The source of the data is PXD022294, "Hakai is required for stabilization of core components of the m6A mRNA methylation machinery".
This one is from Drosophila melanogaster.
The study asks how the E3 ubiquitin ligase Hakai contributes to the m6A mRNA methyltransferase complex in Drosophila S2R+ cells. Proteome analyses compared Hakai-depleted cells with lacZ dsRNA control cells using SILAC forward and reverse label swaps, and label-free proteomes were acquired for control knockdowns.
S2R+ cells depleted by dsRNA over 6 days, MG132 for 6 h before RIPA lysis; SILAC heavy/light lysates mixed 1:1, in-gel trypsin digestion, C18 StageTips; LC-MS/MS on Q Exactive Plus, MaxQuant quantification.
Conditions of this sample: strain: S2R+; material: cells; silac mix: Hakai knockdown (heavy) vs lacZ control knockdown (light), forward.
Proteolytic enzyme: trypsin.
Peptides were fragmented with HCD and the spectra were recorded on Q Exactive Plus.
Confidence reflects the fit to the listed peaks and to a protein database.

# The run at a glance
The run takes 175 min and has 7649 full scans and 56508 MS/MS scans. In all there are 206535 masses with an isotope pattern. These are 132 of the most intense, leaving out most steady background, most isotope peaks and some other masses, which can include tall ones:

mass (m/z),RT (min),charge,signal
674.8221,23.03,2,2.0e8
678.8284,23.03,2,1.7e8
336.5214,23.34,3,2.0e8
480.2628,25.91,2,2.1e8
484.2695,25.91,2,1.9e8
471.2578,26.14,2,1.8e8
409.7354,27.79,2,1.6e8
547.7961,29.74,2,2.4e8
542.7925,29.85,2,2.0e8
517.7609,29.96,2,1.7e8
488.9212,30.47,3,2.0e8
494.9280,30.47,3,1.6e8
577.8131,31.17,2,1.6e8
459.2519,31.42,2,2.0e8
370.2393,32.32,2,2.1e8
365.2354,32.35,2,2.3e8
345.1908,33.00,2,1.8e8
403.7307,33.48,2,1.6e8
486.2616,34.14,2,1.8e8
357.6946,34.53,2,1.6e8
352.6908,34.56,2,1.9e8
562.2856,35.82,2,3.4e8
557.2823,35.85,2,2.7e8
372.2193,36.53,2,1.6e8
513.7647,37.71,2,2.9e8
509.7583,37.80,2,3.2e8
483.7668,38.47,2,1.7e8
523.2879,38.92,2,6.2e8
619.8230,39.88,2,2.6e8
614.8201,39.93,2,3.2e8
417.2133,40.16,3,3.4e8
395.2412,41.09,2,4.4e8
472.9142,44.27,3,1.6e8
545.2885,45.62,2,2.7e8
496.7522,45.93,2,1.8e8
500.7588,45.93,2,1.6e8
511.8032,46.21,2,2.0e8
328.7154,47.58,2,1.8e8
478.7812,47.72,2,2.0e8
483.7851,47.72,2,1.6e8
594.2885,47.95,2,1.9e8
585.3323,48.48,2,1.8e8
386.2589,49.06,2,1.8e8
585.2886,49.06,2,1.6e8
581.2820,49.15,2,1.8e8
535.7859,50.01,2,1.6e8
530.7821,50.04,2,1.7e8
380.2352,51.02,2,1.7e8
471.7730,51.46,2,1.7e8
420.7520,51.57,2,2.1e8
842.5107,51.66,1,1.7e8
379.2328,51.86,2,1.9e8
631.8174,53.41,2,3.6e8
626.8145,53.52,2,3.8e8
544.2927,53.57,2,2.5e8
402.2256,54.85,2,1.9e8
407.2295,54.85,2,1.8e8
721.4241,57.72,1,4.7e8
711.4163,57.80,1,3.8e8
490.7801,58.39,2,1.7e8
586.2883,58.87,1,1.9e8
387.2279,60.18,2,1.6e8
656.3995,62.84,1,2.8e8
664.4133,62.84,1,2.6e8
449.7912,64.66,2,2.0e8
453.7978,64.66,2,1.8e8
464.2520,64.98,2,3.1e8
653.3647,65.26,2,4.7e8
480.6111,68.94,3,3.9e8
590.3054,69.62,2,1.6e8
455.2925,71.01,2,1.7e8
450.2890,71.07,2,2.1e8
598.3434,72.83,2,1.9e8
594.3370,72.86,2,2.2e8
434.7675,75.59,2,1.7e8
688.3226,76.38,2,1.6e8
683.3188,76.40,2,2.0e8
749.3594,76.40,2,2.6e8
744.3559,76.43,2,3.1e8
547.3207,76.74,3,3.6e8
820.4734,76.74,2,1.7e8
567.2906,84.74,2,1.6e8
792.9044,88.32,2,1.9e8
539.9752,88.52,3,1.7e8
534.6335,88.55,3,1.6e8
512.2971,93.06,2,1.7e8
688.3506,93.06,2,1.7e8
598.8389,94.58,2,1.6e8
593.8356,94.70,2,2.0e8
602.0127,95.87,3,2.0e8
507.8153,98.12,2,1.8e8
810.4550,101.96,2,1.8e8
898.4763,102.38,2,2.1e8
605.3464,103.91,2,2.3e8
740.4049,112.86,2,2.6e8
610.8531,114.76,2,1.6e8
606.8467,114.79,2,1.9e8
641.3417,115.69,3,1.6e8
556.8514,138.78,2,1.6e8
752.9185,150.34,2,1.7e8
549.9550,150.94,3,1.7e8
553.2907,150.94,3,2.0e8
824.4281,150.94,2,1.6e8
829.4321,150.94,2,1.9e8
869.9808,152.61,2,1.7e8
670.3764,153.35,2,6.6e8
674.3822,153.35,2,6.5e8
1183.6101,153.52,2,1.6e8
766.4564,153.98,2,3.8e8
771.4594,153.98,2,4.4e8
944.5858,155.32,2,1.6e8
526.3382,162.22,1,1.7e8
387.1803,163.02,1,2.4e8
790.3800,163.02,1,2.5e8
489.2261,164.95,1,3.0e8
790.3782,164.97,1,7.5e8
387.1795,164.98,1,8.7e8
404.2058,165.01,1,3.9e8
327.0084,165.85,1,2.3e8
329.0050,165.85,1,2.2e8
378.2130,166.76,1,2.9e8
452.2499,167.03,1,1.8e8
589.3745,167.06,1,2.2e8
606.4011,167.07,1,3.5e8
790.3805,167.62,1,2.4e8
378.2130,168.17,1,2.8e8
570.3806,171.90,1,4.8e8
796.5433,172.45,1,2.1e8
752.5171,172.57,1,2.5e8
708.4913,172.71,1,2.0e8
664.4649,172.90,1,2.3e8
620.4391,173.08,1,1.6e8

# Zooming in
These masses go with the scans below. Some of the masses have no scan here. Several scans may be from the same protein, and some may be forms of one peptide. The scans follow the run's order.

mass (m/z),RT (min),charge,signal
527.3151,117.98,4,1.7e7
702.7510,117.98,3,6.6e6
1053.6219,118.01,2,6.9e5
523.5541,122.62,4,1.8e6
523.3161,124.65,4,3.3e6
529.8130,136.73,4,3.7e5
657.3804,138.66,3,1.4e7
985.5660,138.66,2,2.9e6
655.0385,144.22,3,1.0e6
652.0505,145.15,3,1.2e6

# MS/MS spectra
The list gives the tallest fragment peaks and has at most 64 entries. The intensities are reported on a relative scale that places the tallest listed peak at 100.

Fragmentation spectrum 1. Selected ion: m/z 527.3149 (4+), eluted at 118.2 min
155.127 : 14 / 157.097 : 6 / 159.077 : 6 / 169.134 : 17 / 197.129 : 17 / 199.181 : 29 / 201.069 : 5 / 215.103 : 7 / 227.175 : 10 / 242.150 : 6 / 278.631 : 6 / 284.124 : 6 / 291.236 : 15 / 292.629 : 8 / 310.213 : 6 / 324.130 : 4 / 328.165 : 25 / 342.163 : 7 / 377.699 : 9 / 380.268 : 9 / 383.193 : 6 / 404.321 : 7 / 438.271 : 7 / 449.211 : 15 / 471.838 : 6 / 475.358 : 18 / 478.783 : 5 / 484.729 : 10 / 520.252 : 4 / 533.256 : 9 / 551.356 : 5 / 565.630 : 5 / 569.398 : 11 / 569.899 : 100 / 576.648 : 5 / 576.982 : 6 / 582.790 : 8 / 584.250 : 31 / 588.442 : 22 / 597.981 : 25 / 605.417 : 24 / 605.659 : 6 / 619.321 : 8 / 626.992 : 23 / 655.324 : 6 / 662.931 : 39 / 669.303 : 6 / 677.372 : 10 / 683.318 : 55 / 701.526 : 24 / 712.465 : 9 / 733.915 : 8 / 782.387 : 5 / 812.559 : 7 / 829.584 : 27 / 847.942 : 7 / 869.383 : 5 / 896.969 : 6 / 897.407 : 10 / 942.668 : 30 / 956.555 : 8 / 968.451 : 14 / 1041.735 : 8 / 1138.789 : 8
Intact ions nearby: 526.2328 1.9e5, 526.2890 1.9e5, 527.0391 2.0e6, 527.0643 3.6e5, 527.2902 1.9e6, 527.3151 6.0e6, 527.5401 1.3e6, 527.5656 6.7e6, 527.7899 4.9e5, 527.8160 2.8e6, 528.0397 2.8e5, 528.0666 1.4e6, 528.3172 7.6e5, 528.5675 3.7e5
Matches:
1. IM(ox)HGEVVDAPVLQILAIK(+8)K(+8) | confident
Protein: Replication protein A 70 kDa DNA-binding subunit (RPA1, Q24492)
Fragment ions:
- y1, 155.127
- b2-CH4SO, 197.129
- internal-IL-CO, 199.181
- internal-VD, 215.103
- internal-IL, 227.175
- internal-LQ, 242.150
- internal-DAP, 284.124
- y2, 291.236
- b5++, 292.629
- internal-PVL, 310.213
- internal-HGE, 324.130
- b6++, 342.163
- y10+++, 380.268
- internal-VDAP, 383.193
- y3, 404.321
- internal-PVLQ, 438.271
- b8++, 449.211
- y8++, 471.838
- y4, 475.358
- b9++, 484.729
- b5-CH4SO, 520.252
- b10++, 533.256
- internal-PVLQI, 551.356
- y10++, 569.899
- b11++, 582.790
- b5, 584.250
- y5, 588.442
- y11++, 605.417
- b6-CH4SO, 619.321
- a6, 655.324
- y12++, 662.931
- b6, 683.318
- y6, 701.526
- y13++, 712.465
- b7, 782.387
- y7-NH3, 812.559
- y7, 829.584
- b8, 897.407
- y8, 942.668
- b9, 968.451
- y9, 1041.735
- y10, 1138.789

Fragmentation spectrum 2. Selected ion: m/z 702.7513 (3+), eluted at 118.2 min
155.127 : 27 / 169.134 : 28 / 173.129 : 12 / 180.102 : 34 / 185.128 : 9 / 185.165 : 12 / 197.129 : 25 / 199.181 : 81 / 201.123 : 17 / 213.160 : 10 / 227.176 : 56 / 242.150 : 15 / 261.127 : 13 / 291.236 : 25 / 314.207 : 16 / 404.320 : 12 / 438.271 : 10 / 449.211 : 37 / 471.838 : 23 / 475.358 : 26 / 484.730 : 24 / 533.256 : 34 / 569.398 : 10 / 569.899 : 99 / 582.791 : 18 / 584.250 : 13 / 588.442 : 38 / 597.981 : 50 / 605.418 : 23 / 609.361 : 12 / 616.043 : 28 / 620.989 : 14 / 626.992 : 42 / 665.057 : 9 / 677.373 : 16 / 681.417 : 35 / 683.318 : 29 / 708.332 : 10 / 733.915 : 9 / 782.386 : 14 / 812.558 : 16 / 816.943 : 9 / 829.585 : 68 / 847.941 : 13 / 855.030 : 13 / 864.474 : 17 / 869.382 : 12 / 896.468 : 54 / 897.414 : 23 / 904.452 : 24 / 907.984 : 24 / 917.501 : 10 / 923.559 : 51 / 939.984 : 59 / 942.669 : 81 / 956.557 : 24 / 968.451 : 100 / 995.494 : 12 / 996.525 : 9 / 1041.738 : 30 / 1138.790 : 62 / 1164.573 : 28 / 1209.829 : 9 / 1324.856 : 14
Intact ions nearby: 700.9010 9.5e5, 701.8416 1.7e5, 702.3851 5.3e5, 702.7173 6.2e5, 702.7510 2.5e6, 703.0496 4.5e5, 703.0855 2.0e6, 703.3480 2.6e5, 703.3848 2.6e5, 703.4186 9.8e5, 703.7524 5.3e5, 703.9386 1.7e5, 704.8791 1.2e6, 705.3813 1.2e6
Same neutral mass as scan 1, at another charge and at about the same time. Shared peaks include that scan's y5, y7, y8, y8++, y9, y10, y10++ and y11++.
Matches:
1. IM(ox)HGEVVDAPVLQILAIK(+8)K(+8) | confident
Protein: Replication protein A 70 kDa DNA-binding subunit (RPA1, Q24492)
Fragment ions:
- y1, 155.127
- internal-LA, 185.128
- internal-VL-CO, 185.165
- b2-CH4SO, 197.129
- internal-IL-CO, 199.181
- internal-VL, 213.160
- internal-IL, 227.176
- internal-LQ, 242.150
- b2, 261.127
- y2, 291.236
- y3, 404.320
- internal-PVLQ, 438.271
- b8++, 449.211
- y8++, 471.838
- y4, 475.358
- b9++, 484.730
- b10++, 533.256
- y10++, 569.899
- b11++, 582.791
- b5, 584.250
- y5, 588.442
- y11++, 605.418
- y17+++, 616.043
- y18+++, 665.057
- parent-CH4SO+++, 681.417
- b6, 683.318
- b7, 782.386
- y7-NH3, 812.558
- y7, 829.585
- y16++, 855.030
- b8, 897.414
- b9-CH4SO, 904.452
- y17++, 923.559
- y8, 942.669
- b9, 968.451
- y9, 1041.738
- y10, 1138.790
- b11, 1164.573
- y11, 1209.829
- y12, 1324.856

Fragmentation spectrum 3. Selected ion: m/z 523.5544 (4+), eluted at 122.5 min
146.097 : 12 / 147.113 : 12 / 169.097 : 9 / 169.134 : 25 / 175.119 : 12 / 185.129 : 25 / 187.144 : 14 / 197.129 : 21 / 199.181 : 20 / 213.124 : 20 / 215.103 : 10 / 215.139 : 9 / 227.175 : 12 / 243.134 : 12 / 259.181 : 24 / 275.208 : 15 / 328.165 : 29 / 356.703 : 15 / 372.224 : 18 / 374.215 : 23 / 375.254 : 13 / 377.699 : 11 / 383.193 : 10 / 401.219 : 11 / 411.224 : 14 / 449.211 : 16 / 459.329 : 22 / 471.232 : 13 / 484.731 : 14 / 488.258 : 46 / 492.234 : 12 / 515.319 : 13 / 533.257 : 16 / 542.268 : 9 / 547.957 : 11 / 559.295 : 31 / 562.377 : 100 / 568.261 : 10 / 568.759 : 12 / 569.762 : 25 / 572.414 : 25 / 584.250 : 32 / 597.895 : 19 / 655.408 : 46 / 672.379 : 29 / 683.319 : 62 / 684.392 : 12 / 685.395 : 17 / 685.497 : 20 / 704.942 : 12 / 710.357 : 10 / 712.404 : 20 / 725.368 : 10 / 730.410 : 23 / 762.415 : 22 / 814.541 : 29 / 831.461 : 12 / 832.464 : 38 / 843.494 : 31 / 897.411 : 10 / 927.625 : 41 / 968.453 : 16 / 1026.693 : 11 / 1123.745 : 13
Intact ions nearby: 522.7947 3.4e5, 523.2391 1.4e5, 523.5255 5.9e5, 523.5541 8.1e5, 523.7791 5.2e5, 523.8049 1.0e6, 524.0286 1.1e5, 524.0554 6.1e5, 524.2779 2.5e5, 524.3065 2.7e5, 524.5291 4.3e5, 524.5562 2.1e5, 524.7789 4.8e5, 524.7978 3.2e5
Relative to scan 1, this peptide measures about 15.04 Da lighter. Shared peaks include scan 1's b5, b6, b8, b8++, b9, b9++ and b10++. Moved by the same mass, divided by the ion's charge: that scan's y7 to 814.541, y8 to 927.625, y9 to 1026.693, y10 to 1123.745, y10++ to 562.377.
Matches:
1. IM(ox)HGEVVDAPVLQ(deam)ILAIKK | confident
Protein: Replication protein A 70 kDa DNA-binding subunit (RPA1, Q24492)
Fragment ions:
- y1, 147.113
- internal-AP, 169.097
- internal-LA, 185.129
- b2-CH4SO, 197.129
- internal-IL-CO, 199.181
- internal-VD, 215.103
- internal-LQ(deam)-CO, 215.139
- internal-IL, 227.175
- internal-LQ(deam), 243.134
- y2, 275.208
- y10+++, 375.254
- internal-VDAP, 383.193
- b8++, 449.211
- y4, 459.329
- b9++, 484.731
- b10++, 533.257
- y10++, 562.377
- y5, 572.414
- b5, 584.250
- y11++, 597.895
- y12++, 655.408
- b6, 683.319
- y6, 685.497
- y13++, 704.942
- y7, 814.541
- b8, 897.411
- y8, 927.625
- b9, 968.453
- y9, 1026.693
- y10, 1123.745

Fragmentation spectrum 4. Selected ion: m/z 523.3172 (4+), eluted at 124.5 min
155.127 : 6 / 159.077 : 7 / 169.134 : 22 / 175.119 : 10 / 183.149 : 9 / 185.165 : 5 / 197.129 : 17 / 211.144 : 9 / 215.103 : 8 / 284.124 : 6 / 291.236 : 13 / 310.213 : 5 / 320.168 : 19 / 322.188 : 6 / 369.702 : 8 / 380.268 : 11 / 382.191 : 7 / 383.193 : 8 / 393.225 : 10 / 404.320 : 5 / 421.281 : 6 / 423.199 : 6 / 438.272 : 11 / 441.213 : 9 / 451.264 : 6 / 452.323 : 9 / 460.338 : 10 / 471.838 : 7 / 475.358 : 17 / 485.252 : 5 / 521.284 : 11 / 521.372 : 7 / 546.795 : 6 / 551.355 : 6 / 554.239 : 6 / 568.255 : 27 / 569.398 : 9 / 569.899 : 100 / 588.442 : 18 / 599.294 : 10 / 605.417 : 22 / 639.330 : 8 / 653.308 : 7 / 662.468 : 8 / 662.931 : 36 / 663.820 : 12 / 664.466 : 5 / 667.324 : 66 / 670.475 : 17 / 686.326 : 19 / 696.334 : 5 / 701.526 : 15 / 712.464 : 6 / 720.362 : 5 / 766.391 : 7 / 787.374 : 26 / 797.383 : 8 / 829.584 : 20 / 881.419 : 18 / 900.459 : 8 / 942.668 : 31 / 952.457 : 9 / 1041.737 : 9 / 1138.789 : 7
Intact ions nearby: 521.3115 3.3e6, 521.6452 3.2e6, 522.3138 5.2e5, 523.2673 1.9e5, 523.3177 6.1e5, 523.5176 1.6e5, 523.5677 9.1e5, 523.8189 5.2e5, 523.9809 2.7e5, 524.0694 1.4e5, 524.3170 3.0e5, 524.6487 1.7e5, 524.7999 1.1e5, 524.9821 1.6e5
Against scan 1, the neutral mass is about 15.99 Da lighter. Shared peaks include that scan's y8++, y9, y10, y10++, y10+++, y11++, y12++ and y13++. Shifted by that mass, divided by the ion's charge: that scan's b5 to 568.255, b6 to 667.324, b7 to 766.391, b8 to 881.419, b8++ to 441.213.
Matches:
1. IMHGEVVDAPVLQILAIK(+8)K(+8) | confident
Protein: Replication protein A 70 kDa DNA-binding subunit (RPA1, Q24492)
Fragment ions:
- y1, 155.127
- internal-PV-CO, 169.134
- internal-PV, 197.129
- internal-VD, 215.103
- internal-DAP, 284.124
- y2, 291.236
- internal-PVL, 310.213
- y10+++, 380.268
- b3, 382.191
- internal-VDAP, 383.193
- y3, 404.320
- internal-HGEV, 423.199
- internal-PVLQ, 438.272
- b8++, 441.213
- y8++, 471.838
- y4, 475.358
- y9++, 521.372
- y15+++, 551.355
- b5, 568.255
- y10++, 569.899
- y5, 588.442
- y11++, 605.417
- a6, 639.330
- y12++, 662.931
- b6, 667.324
- y6, 701.526
- y13++, 712.464
- b7, 766.391
- y7, 829.584
- b8, 881.419
- y8, 942.668
- b9, 952.457
- y9, 1041.737
- y10, 1138.789

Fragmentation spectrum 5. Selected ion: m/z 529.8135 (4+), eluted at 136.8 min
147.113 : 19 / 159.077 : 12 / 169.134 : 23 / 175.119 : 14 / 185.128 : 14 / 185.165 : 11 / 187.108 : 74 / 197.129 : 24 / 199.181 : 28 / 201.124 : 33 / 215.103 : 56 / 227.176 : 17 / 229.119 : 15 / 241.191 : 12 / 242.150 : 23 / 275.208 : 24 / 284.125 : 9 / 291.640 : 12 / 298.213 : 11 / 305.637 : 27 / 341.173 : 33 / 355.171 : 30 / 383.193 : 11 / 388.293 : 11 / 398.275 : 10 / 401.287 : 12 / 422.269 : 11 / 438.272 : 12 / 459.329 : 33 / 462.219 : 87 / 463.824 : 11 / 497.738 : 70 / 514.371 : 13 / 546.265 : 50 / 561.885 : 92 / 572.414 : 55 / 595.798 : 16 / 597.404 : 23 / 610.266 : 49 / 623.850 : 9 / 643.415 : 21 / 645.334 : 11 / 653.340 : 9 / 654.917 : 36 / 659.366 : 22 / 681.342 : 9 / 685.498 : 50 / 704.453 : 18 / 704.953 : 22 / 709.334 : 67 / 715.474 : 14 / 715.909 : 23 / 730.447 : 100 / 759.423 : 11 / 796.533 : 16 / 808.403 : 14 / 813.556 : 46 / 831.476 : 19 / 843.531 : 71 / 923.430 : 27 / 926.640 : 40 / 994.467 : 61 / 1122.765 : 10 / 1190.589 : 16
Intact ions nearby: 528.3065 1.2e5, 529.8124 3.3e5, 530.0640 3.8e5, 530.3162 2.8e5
Matches: unidentified

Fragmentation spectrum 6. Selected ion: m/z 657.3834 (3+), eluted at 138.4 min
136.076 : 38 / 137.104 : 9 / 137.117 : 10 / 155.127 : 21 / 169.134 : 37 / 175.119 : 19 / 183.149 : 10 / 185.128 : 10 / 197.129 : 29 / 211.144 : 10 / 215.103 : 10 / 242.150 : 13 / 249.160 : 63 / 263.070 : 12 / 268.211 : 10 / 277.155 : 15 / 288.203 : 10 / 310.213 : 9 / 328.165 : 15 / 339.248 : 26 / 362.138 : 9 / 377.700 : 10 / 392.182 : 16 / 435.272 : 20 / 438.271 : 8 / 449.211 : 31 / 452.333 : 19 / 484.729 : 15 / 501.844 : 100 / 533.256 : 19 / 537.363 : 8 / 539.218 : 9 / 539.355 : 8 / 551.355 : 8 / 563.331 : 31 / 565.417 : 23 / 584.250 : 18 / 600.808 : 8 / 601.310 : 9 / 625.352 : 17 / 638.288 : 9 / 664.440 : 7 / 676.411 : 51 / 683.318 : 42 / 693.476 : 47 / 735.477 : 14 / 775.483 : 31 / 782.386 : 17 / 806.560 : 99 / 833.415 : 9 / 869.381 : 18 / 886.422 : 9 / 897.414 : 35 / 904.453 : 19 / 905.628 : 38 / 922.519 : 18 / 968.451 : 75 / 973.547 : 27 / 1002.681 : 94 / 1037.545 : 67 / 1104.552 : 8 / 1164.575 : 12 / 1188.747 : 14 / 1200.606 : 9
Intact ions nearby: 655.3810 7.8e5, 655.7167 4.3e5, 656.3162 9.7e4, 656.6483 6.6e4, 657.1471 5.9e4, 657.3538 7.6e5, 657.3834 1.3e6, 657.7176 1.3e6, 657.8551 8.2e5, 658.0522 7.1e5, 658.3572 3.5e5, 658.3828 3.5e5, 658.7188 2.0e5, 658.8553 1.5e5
Compared with scan 1, the neutral mass is about 136.10 Da lighter. Shared peaks include that scan's b6, b7, b8, b8++, b9, b9++, b10++ and y1. Moved by the same mass: scan 1's y3 to 268.211 (y2 here), y4 to 339.248 (y3 here), y5 to 452.333 (y4 here), y6 to 565.417 (y5 here), y7 to 693.476 (y6 here).
Matches:
1. IM(ox)HGEVVDAPVLQILAIK(+8) | confident
Protein: Replication protein A 70 kDa DNA-binding subunit (RPA1, Q24492)
Fragment ions:
- y1-H2O, 137.117
- y1, 155.127
- internal-LA, 185.128
- b2-CH4SO, 197.129
- internal-VD, 215.103
- internal-LQ, 242.150
- y2, 268.211
- internal-PVL, 310.213
- y3, 339.248
- internal-PVLQ, 438.271
- b8++, 449.211
- y4, 452.333
- b9++, 484.729
- y9++, 501.844
- b10++, 533.256
- y10++, 537.363
- internal-PVLQI, 551.355
- y5, 565.417
- b5, 584.250
- internal-PVLQIL, 664.440
- b6, 683.318
- y6, 693.476
- b7, 782.386
- y7, 806.560
- b8-CH4SO, 833.415
- b8, 897.414
- b9-CH4SO, 904.453
- y8, 905.628
- b9, 968.451
- y9, 1002.681
- b11, 1164.575
- y11, 1188.747

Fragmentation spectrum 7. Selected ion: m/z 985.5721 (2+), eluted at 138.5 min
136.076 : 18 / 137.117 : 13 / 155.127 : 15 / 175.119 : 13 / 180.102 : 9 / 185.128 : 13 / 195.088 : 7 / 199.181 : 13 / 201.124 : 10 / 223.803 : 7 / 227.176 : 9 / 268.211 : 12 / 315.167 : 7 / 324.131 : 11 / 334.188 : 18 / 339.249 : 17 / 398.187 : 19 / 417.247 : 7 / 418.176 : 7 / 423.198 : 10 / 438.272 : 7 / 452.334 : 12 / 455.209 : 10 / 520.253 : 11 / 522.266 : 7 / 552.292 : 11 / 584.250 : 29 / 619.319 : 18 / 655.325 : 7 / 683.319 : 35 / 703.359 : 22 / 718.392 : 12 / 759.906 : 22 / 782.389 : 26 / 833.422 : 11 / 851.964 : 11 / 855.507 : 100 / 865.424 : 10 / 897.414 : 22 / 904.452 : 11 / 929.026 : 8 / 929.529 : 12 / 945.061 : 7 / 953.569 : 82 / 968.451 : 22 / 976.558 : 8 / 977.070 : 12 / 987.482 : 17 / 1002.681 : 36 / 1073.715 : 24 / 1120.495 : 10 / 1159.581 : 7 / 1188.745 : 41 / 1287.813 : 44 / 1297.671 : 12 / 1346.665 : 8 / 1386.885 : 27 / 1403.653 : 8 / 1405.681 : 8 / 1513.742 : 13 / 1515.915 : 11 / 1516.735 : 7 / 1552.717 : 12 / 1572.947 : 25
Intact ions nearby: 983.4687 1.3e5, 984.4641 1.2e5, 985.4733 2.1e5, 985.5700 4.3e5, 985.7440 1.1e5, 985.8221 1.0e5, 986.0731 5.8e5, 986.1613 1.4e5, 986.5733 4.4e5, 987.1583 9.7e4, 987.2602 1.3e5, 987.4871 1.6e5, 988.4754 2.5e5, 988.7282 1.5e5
The same neutral mass as scan 6, in a different charge state and at about the same time. The peaks in common include that scan's b8, b9, y1, y2, y3, y4, y9 and y11.
Matches:
1. IM(ox)HGEVVDAPVLQILAIK(+8) | confident
Protein: Replication protein A 70 kDa DNA-binding subunit (RPA1, Q24492)
Fragment ions:
- y1-H2O, 137.117
- y1, 155.127
- internal-LA, 185.128
- internal-HG, 195.088
- internal-IL-CO, 199.181
- internal-IL, 227.176
- y2, 268.211
- internal-HGE, 324.131
- b3-CH4SO, 334.188
- y3, 339.249
- b3, 398.187
- internal-HGEV, 423.198
- internal-PVLQ, 438.272
- y4, 452.334
- b4, 455.209
- b5-CH4SO, 520.253
- b5, 584.250
- b6-CH4SO, 619.319
- a6, 655.325
- b6, 683.319
- b13++, 703.359
- b7-CH4SO, 718.392
- b14++, 759.906
- b7, 782.389
- b8-CH4SO, 833.422
- b16++, 851.964
- y16++, 855.507
- b8, 897.414
- b9-CH4SO, 904.452
- y17++, 929.026
- y17++ isotope, 929.529
- parent-CH4SO++, 953.569
- b9, 968.451
- parent-H2O++, 976.558
- y9, 1002.681
- y10, 1073.715
- y11, 1188.745
- y12, 1287.813
- y13, 1386.885
- y14, 1515.915
- y15, 1572.947

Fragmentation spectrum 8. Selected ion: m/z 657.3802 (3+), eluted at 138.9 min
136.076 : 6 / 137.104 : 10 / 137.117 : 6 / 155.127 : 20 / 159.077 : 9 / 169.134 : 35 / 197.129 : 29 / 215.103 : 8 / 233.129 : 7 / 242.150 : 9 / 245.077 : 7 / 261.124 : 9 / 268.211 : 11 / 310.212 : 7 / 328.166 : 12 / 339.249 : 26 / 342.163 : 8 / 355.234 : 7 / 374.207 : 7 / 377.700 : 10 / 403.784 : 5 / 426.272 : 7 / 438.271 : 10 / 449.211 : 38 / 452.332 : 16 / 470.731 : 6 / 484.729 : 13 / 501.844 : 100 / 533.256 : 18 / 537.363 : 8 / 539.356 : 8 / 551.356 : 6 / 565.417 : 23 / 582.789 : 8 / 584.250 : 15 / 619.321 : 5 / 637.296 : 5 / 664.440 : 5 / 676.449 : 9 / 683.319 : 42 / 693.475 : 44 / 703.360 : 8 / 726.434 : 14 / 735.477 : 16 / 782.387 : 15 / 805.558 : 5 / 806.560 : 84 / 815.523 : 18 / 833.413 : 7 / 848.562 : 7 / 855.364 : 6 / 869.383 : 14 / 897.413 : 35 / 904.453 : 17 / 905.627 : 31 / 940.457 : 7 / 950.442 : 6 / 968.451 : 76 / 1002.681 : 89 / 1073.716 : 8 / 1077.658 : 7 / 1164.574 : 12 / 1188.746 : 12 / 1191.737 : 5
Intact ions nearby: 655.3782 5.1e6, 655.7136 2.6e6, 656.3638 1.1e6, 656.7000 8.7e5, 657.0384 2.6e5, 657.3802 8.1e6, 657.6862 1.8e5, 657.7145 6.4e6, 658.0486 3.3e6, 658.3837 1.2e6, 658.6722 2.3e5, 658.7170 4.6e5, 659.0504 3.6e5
The same precursor as scan 6 and at about the same time. The peaks in common include that scan's y5, y6, y7, y8, y9, y9++, y10++ and y11.
Matches:
1. IM(ox)HGEVVDAPVLQILAIK(+8) | confident
Protein: Replication protein A 70 kDa DNA-binding subunit (RPA1, Q24492)
Fragment ions:
- y1-H2O, 137.117
- y1, 155.127
- b2-CH4SO, 197.129
- internal-VD, 215.103
- a2, 233.129
- internal-LQ, 242.150
- b2, 261.124
- y2, 268.211
- internal-PVL, 310.212
- y3, 339.249
- b6++, 342.163
- internal-LQI, 355.234
- y7++, 403.784
- internal-QILA, 426.272
- internal-PVLQ, 438.271
- b8++, 449.211
- y4, 452.332
- b9++, 484.729
- y9++, 501.844
- b10++, 533.256
- y10++, 537.363
- internal-PVLQI, 551.356
- y5, 565.417
- b11++, 582.789
- b5, 584.250
- b6-CH4SO, 619.321
- internal-PVLQIL, 664.440
- y6-NH3, 676.449
- b6, 683.319
- y6, 693.475
- b13++, 703.360
- b7, 782.387
- y7, 806.560
- b8-CH4SO, 833.413
- b8, 897.413
- b9-CH4SO, 904.453
- y8, 905.627
- a9, 940.457
- b9-H2O, 950.442
- b9, 968.451
- y9, 1002.681
- y10, 1073.716
- b11, 1164.574
- y11, 1188.746

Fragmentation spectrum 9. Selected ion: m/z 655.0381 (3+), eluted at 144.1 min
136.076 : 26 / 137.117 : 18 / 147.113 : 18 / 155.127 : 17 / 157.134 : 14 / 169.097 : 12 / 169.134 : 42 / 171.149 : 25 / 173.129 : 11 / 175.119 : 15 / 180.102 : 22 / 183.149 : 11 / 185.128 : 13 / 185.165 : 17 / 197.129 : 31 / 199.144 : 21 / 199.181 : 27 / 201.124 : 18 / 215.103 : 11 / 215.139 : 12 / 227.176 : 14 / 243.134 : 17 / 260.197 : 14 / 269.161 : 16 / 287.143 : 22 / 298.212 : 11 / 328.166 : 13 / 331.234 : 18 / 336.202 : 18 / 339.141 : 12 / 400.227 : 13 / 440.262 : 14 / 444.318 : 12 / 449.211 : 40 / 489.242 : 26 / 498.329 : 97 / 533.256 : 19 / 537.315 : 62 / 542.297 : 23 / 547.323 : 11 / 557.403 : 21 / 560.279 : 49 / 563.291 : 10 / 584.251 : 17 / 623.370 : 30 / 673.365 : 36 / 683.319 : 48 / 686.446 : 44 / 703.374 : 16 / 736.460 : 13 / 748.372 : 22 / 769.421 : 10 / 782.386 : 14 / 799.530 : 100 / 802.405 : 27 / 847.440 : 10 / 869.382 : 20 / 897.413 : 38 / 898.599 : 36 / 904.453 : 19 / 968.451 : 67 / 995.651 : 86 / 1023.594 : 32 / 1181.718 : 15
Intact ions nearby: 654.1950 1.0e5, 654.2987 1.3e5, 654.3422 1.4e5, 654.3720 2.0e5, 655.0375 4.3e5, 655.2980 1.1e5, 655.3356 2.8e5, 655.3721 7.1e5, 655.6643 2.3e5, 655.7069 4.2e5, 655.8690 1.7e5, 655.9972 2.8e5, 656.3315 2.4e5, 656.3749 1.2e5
Relative to scan 3, this peptide measures about 128.10 Da lighter. The peaks in common include that scan's b5, b6, b8, b8++, b9, b10++ and y1. Moved by the same mass: scan 3's y4 to 331.234 (y3 here), y5 to 444.318 (y4 here), y6 to 557.403 (y5 here), y7 to 686.446 (y6 here), y8 to 799.530 (y7 here).
Matches:
1. IM(ox)HGEVVDAPVLQ(deam)ILAIK | confident
Protein: Replication protein A 70 kDa DNA-binding subunit (RPA1, Q24492)
Fragment ions:
- y1, 147.113
- internal-LA-CO, 157.134
- internal-AP, 169.097
- internal-VV-CO, 171.149
- internal-LA, 185.128
- b2-CH4SO, 197.129
- internal-VV, 199.144
- internal-IL-CO, 199.181
- internal-VD, 215.103
- internal-LQ(deam)-CO, 215.139
- internal-IL, 227.176
- internal-LQ(deam), 243.134
- y2, 260.197
- internal-ILA, 298.212
- y3, 331.234
- y4, 444.318
- b8++, 449.211
- y9++, 498.329
- b10++, 533.256
- y5, 557.403
- b5, 584.251
- b6, 683.319
- y6, 686.446
- b7, 782.386
- y7, 799.530
- b8, 897.413
- y8, 898.599
- b9-CH4SO, 904.453
- b9, 968.451
- y9, 995.651
- y11, 1181.718

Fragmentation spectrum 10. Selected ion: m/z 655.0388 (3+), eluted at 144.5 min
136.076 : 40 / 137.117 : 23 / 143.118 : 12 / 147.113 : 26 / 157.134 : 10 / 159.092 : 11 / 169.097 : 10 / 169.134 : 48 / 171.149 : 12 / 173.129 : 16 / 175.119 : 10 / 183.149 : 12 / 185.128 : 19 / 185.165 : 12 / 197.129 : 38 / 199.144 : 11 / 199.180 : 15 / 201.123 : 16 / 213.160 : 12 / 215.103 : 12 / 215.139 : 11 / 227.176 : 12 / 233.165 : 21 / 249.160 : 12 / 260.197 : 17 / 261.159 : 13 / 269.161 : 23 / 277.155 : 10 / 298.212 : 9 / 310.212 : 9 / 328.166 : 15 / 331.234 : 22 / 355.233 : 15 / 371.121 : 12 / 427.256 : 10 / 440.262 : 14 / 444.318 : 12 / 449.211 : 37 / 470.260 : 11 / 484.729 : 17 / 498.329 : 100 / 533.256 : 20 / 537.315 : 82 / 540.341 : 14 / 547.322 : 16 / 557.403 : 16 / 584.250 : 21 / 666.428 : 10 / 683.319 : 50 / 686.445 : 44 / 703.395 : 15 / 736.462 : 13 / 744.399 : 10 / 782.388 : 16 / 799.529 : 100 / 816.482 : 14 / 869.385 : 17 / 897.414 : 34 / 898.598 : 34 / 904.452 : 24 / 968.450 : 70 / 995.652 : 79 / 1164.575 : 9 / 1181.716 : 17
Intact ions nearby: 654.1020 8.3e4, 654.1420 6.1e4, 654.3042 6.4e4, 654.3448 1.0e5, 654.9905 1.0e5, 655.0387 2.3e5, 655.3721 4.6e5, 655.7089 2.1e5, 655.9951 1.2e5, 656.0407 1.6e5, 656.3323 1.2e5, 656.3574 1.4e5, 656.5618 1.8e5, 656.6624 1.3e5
The same precursor as scan 9 and at about the same time. The peaks in common include that scan's y4, y5, y6, y7, y8, y9, y9++ and y11.
Matches:
1. IM(ox)HGEVVDAPVLQ(deam)ILAIK | confident
Protein: Replication protein A 70 kDa DNA-binding subunit (RPA1, Q24492)
Fragment ions:
- y1, 147.113
- internal-LA-CO, 157.134
- internal-AP, 169.097
- internal-VV-CO, 171.149
- internal-LA, 185.128
- internal-VL-CO, 185.165
- b2-CH4SO, 197.129
- internal-VV, 199.144
- internal-IL-CO, 199.180
- internal-VL, 213.160
- internal-VD, 215.103
- internal-IL, 227.176
- y2, 260.197
- internal-ILA, 298.212
- internal-PVL, 310.212
- y3, 331.234
- internal-Q(deam)ILA, 427.256
- y4, 444.318
- b8++, 449.211
- b9++, 484.729
- y9++, 498.329
- b10++, 533.256
- y5, 557.403
- b5, 584.250
- b6, 683.319
- y6, 686.445
- b7, 782.388
- y7, 799.529
- b8, 897.414
- y8, 898.598
- b9-CH4SO, 904.452
- b9, 968.450
- y9, 995.652
- b11, 1164.575
- y11, 1181.716

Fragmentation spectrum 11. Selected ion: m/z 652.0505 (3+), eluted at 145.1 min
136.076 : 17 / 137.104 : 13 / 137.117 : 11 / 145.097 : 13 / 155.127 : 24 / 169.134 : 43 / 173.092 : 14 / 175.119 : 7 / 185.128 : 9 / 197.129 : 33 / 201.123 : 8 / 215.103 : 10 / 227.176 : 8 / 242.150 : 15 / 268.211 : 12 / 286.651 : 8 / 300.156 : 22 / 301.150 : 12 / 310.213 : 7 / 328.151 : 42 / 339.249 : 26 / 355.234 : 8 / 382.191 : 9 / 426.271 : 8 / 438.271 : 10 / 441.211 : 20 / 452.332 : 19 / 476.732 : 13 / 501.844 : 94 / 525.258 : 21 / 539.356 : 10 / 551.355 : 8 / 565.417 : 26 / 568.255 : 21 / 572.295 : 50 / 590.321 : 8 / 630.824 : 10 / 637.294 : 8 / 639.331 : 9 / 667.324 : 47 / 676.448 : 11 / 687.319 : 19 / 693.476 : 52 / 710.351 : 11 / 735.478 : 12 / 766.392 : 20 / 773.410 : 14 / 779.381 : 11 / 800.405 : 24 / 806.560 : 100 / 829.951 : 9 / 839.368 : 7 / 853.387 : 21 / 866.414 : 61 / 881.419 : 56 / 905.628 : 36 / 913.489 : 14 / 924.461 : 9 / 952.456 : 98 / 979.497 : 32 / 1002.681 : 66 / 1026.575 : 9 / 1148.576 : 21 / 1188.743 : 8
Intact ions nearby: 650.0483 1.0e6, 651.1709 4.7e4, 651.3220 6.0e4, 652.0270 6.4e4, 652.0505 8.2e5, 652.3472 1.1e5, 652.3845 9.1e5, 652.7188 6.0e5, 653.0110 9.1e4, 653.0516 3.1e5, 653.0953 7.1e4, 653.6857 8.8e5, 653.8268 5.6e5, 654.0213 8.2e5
Against scan 8, this peptide measures about 15.99 Da lighter. Recurring here: scan 8's y4, y5, y6, y7, y8, y9, y9++ and y11. Moved by the same mass, divided by the ion's charge: scan 8's b5 to 568.255, b6 to 667.324, b7 to 766.392, b8 to 881.419, b8++ to 441.211.
Matches:
1. IMHGEVVDAPVLQILAIK(+8) | confident
Protein: Replication protein A 70 kDa DNA-binding subunit (RPA1, Q24492)
Fragment ions:
- y1-H2O, 137.117
- y1, 155.127
- internal-PV-CO, 169.134
- internal-LA, 185.128
- internal-PV, 197.129
- internal-VD, 215.103
- internal-IL, 227.176
- internal-LQ, 242.150
- y2, 268.211
- internal-PVL, 310.213
- y3, 339.249
- internal-LQI, 355.234
- b3, 382.191
- internal-QILA, 426.271
- internal-PVLQ, 438.271
- b8++, 441.211
- y4, 452.332
- b9++, 476.732
- y9++, 501.844
- b10++, 525.258
- internal-PVLQI, 551.355
- y5, 565.417
- b5, 568.255
- a6, 639.331
- b6, 667.324
- y6-NH3, 676.448
- y6, 693.476
- b7, 766.392
- y7, 806.560
- b8, 881.419
- y8, 905.628
- a9, 924.461
- b9, 952.456
- y9, 1002.681
- b11, 1148.576
- y11, 1188.743

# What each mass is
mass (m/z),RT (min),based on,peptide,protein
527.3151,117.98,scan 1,IM(ox)HGEVVDAPVLQILAIK(+8)K(+8),RPA1
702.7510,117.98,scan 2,IM(ox)HGEVVDAPVLQILAIK(+8)K(+8),RPA1
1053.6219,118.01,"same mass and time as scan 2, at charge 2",IM(ox)HGEVVDAPVLQILAIK(+8)K(+8),RPA1
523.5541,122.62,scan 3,IM(ox)HGEVVDAPVLQ(deam)ILAIKK,RPA1
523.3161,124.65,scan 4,IMHGEVVDAPVLQILAIK(+8)K(+8),RPA1
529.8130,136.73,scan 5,no label,-
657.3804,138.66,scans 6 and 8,IM(ox)HGEVVDAPVLQILAIK(+8),RPA1
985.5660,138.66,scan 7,IM(ox)HGEVVDAPVLQILAIK(+8),RPA1
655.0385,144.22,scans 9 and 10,IM(ox)HGEVVDAPVLQ(deam)ILAIK,RPA1
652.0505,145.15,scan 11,IMHGEVVDAPVLQILAIK(+8),RPA1

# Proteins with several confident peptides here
- Scans 1, 2, 3, 4, 6, 7, 8, 9, 10 and 11: 2 peptides of Replication protein A 70 kDa DNA-binding subunit (RPA1, Q24492). These scans cover residues 14-32 of its 603 residues.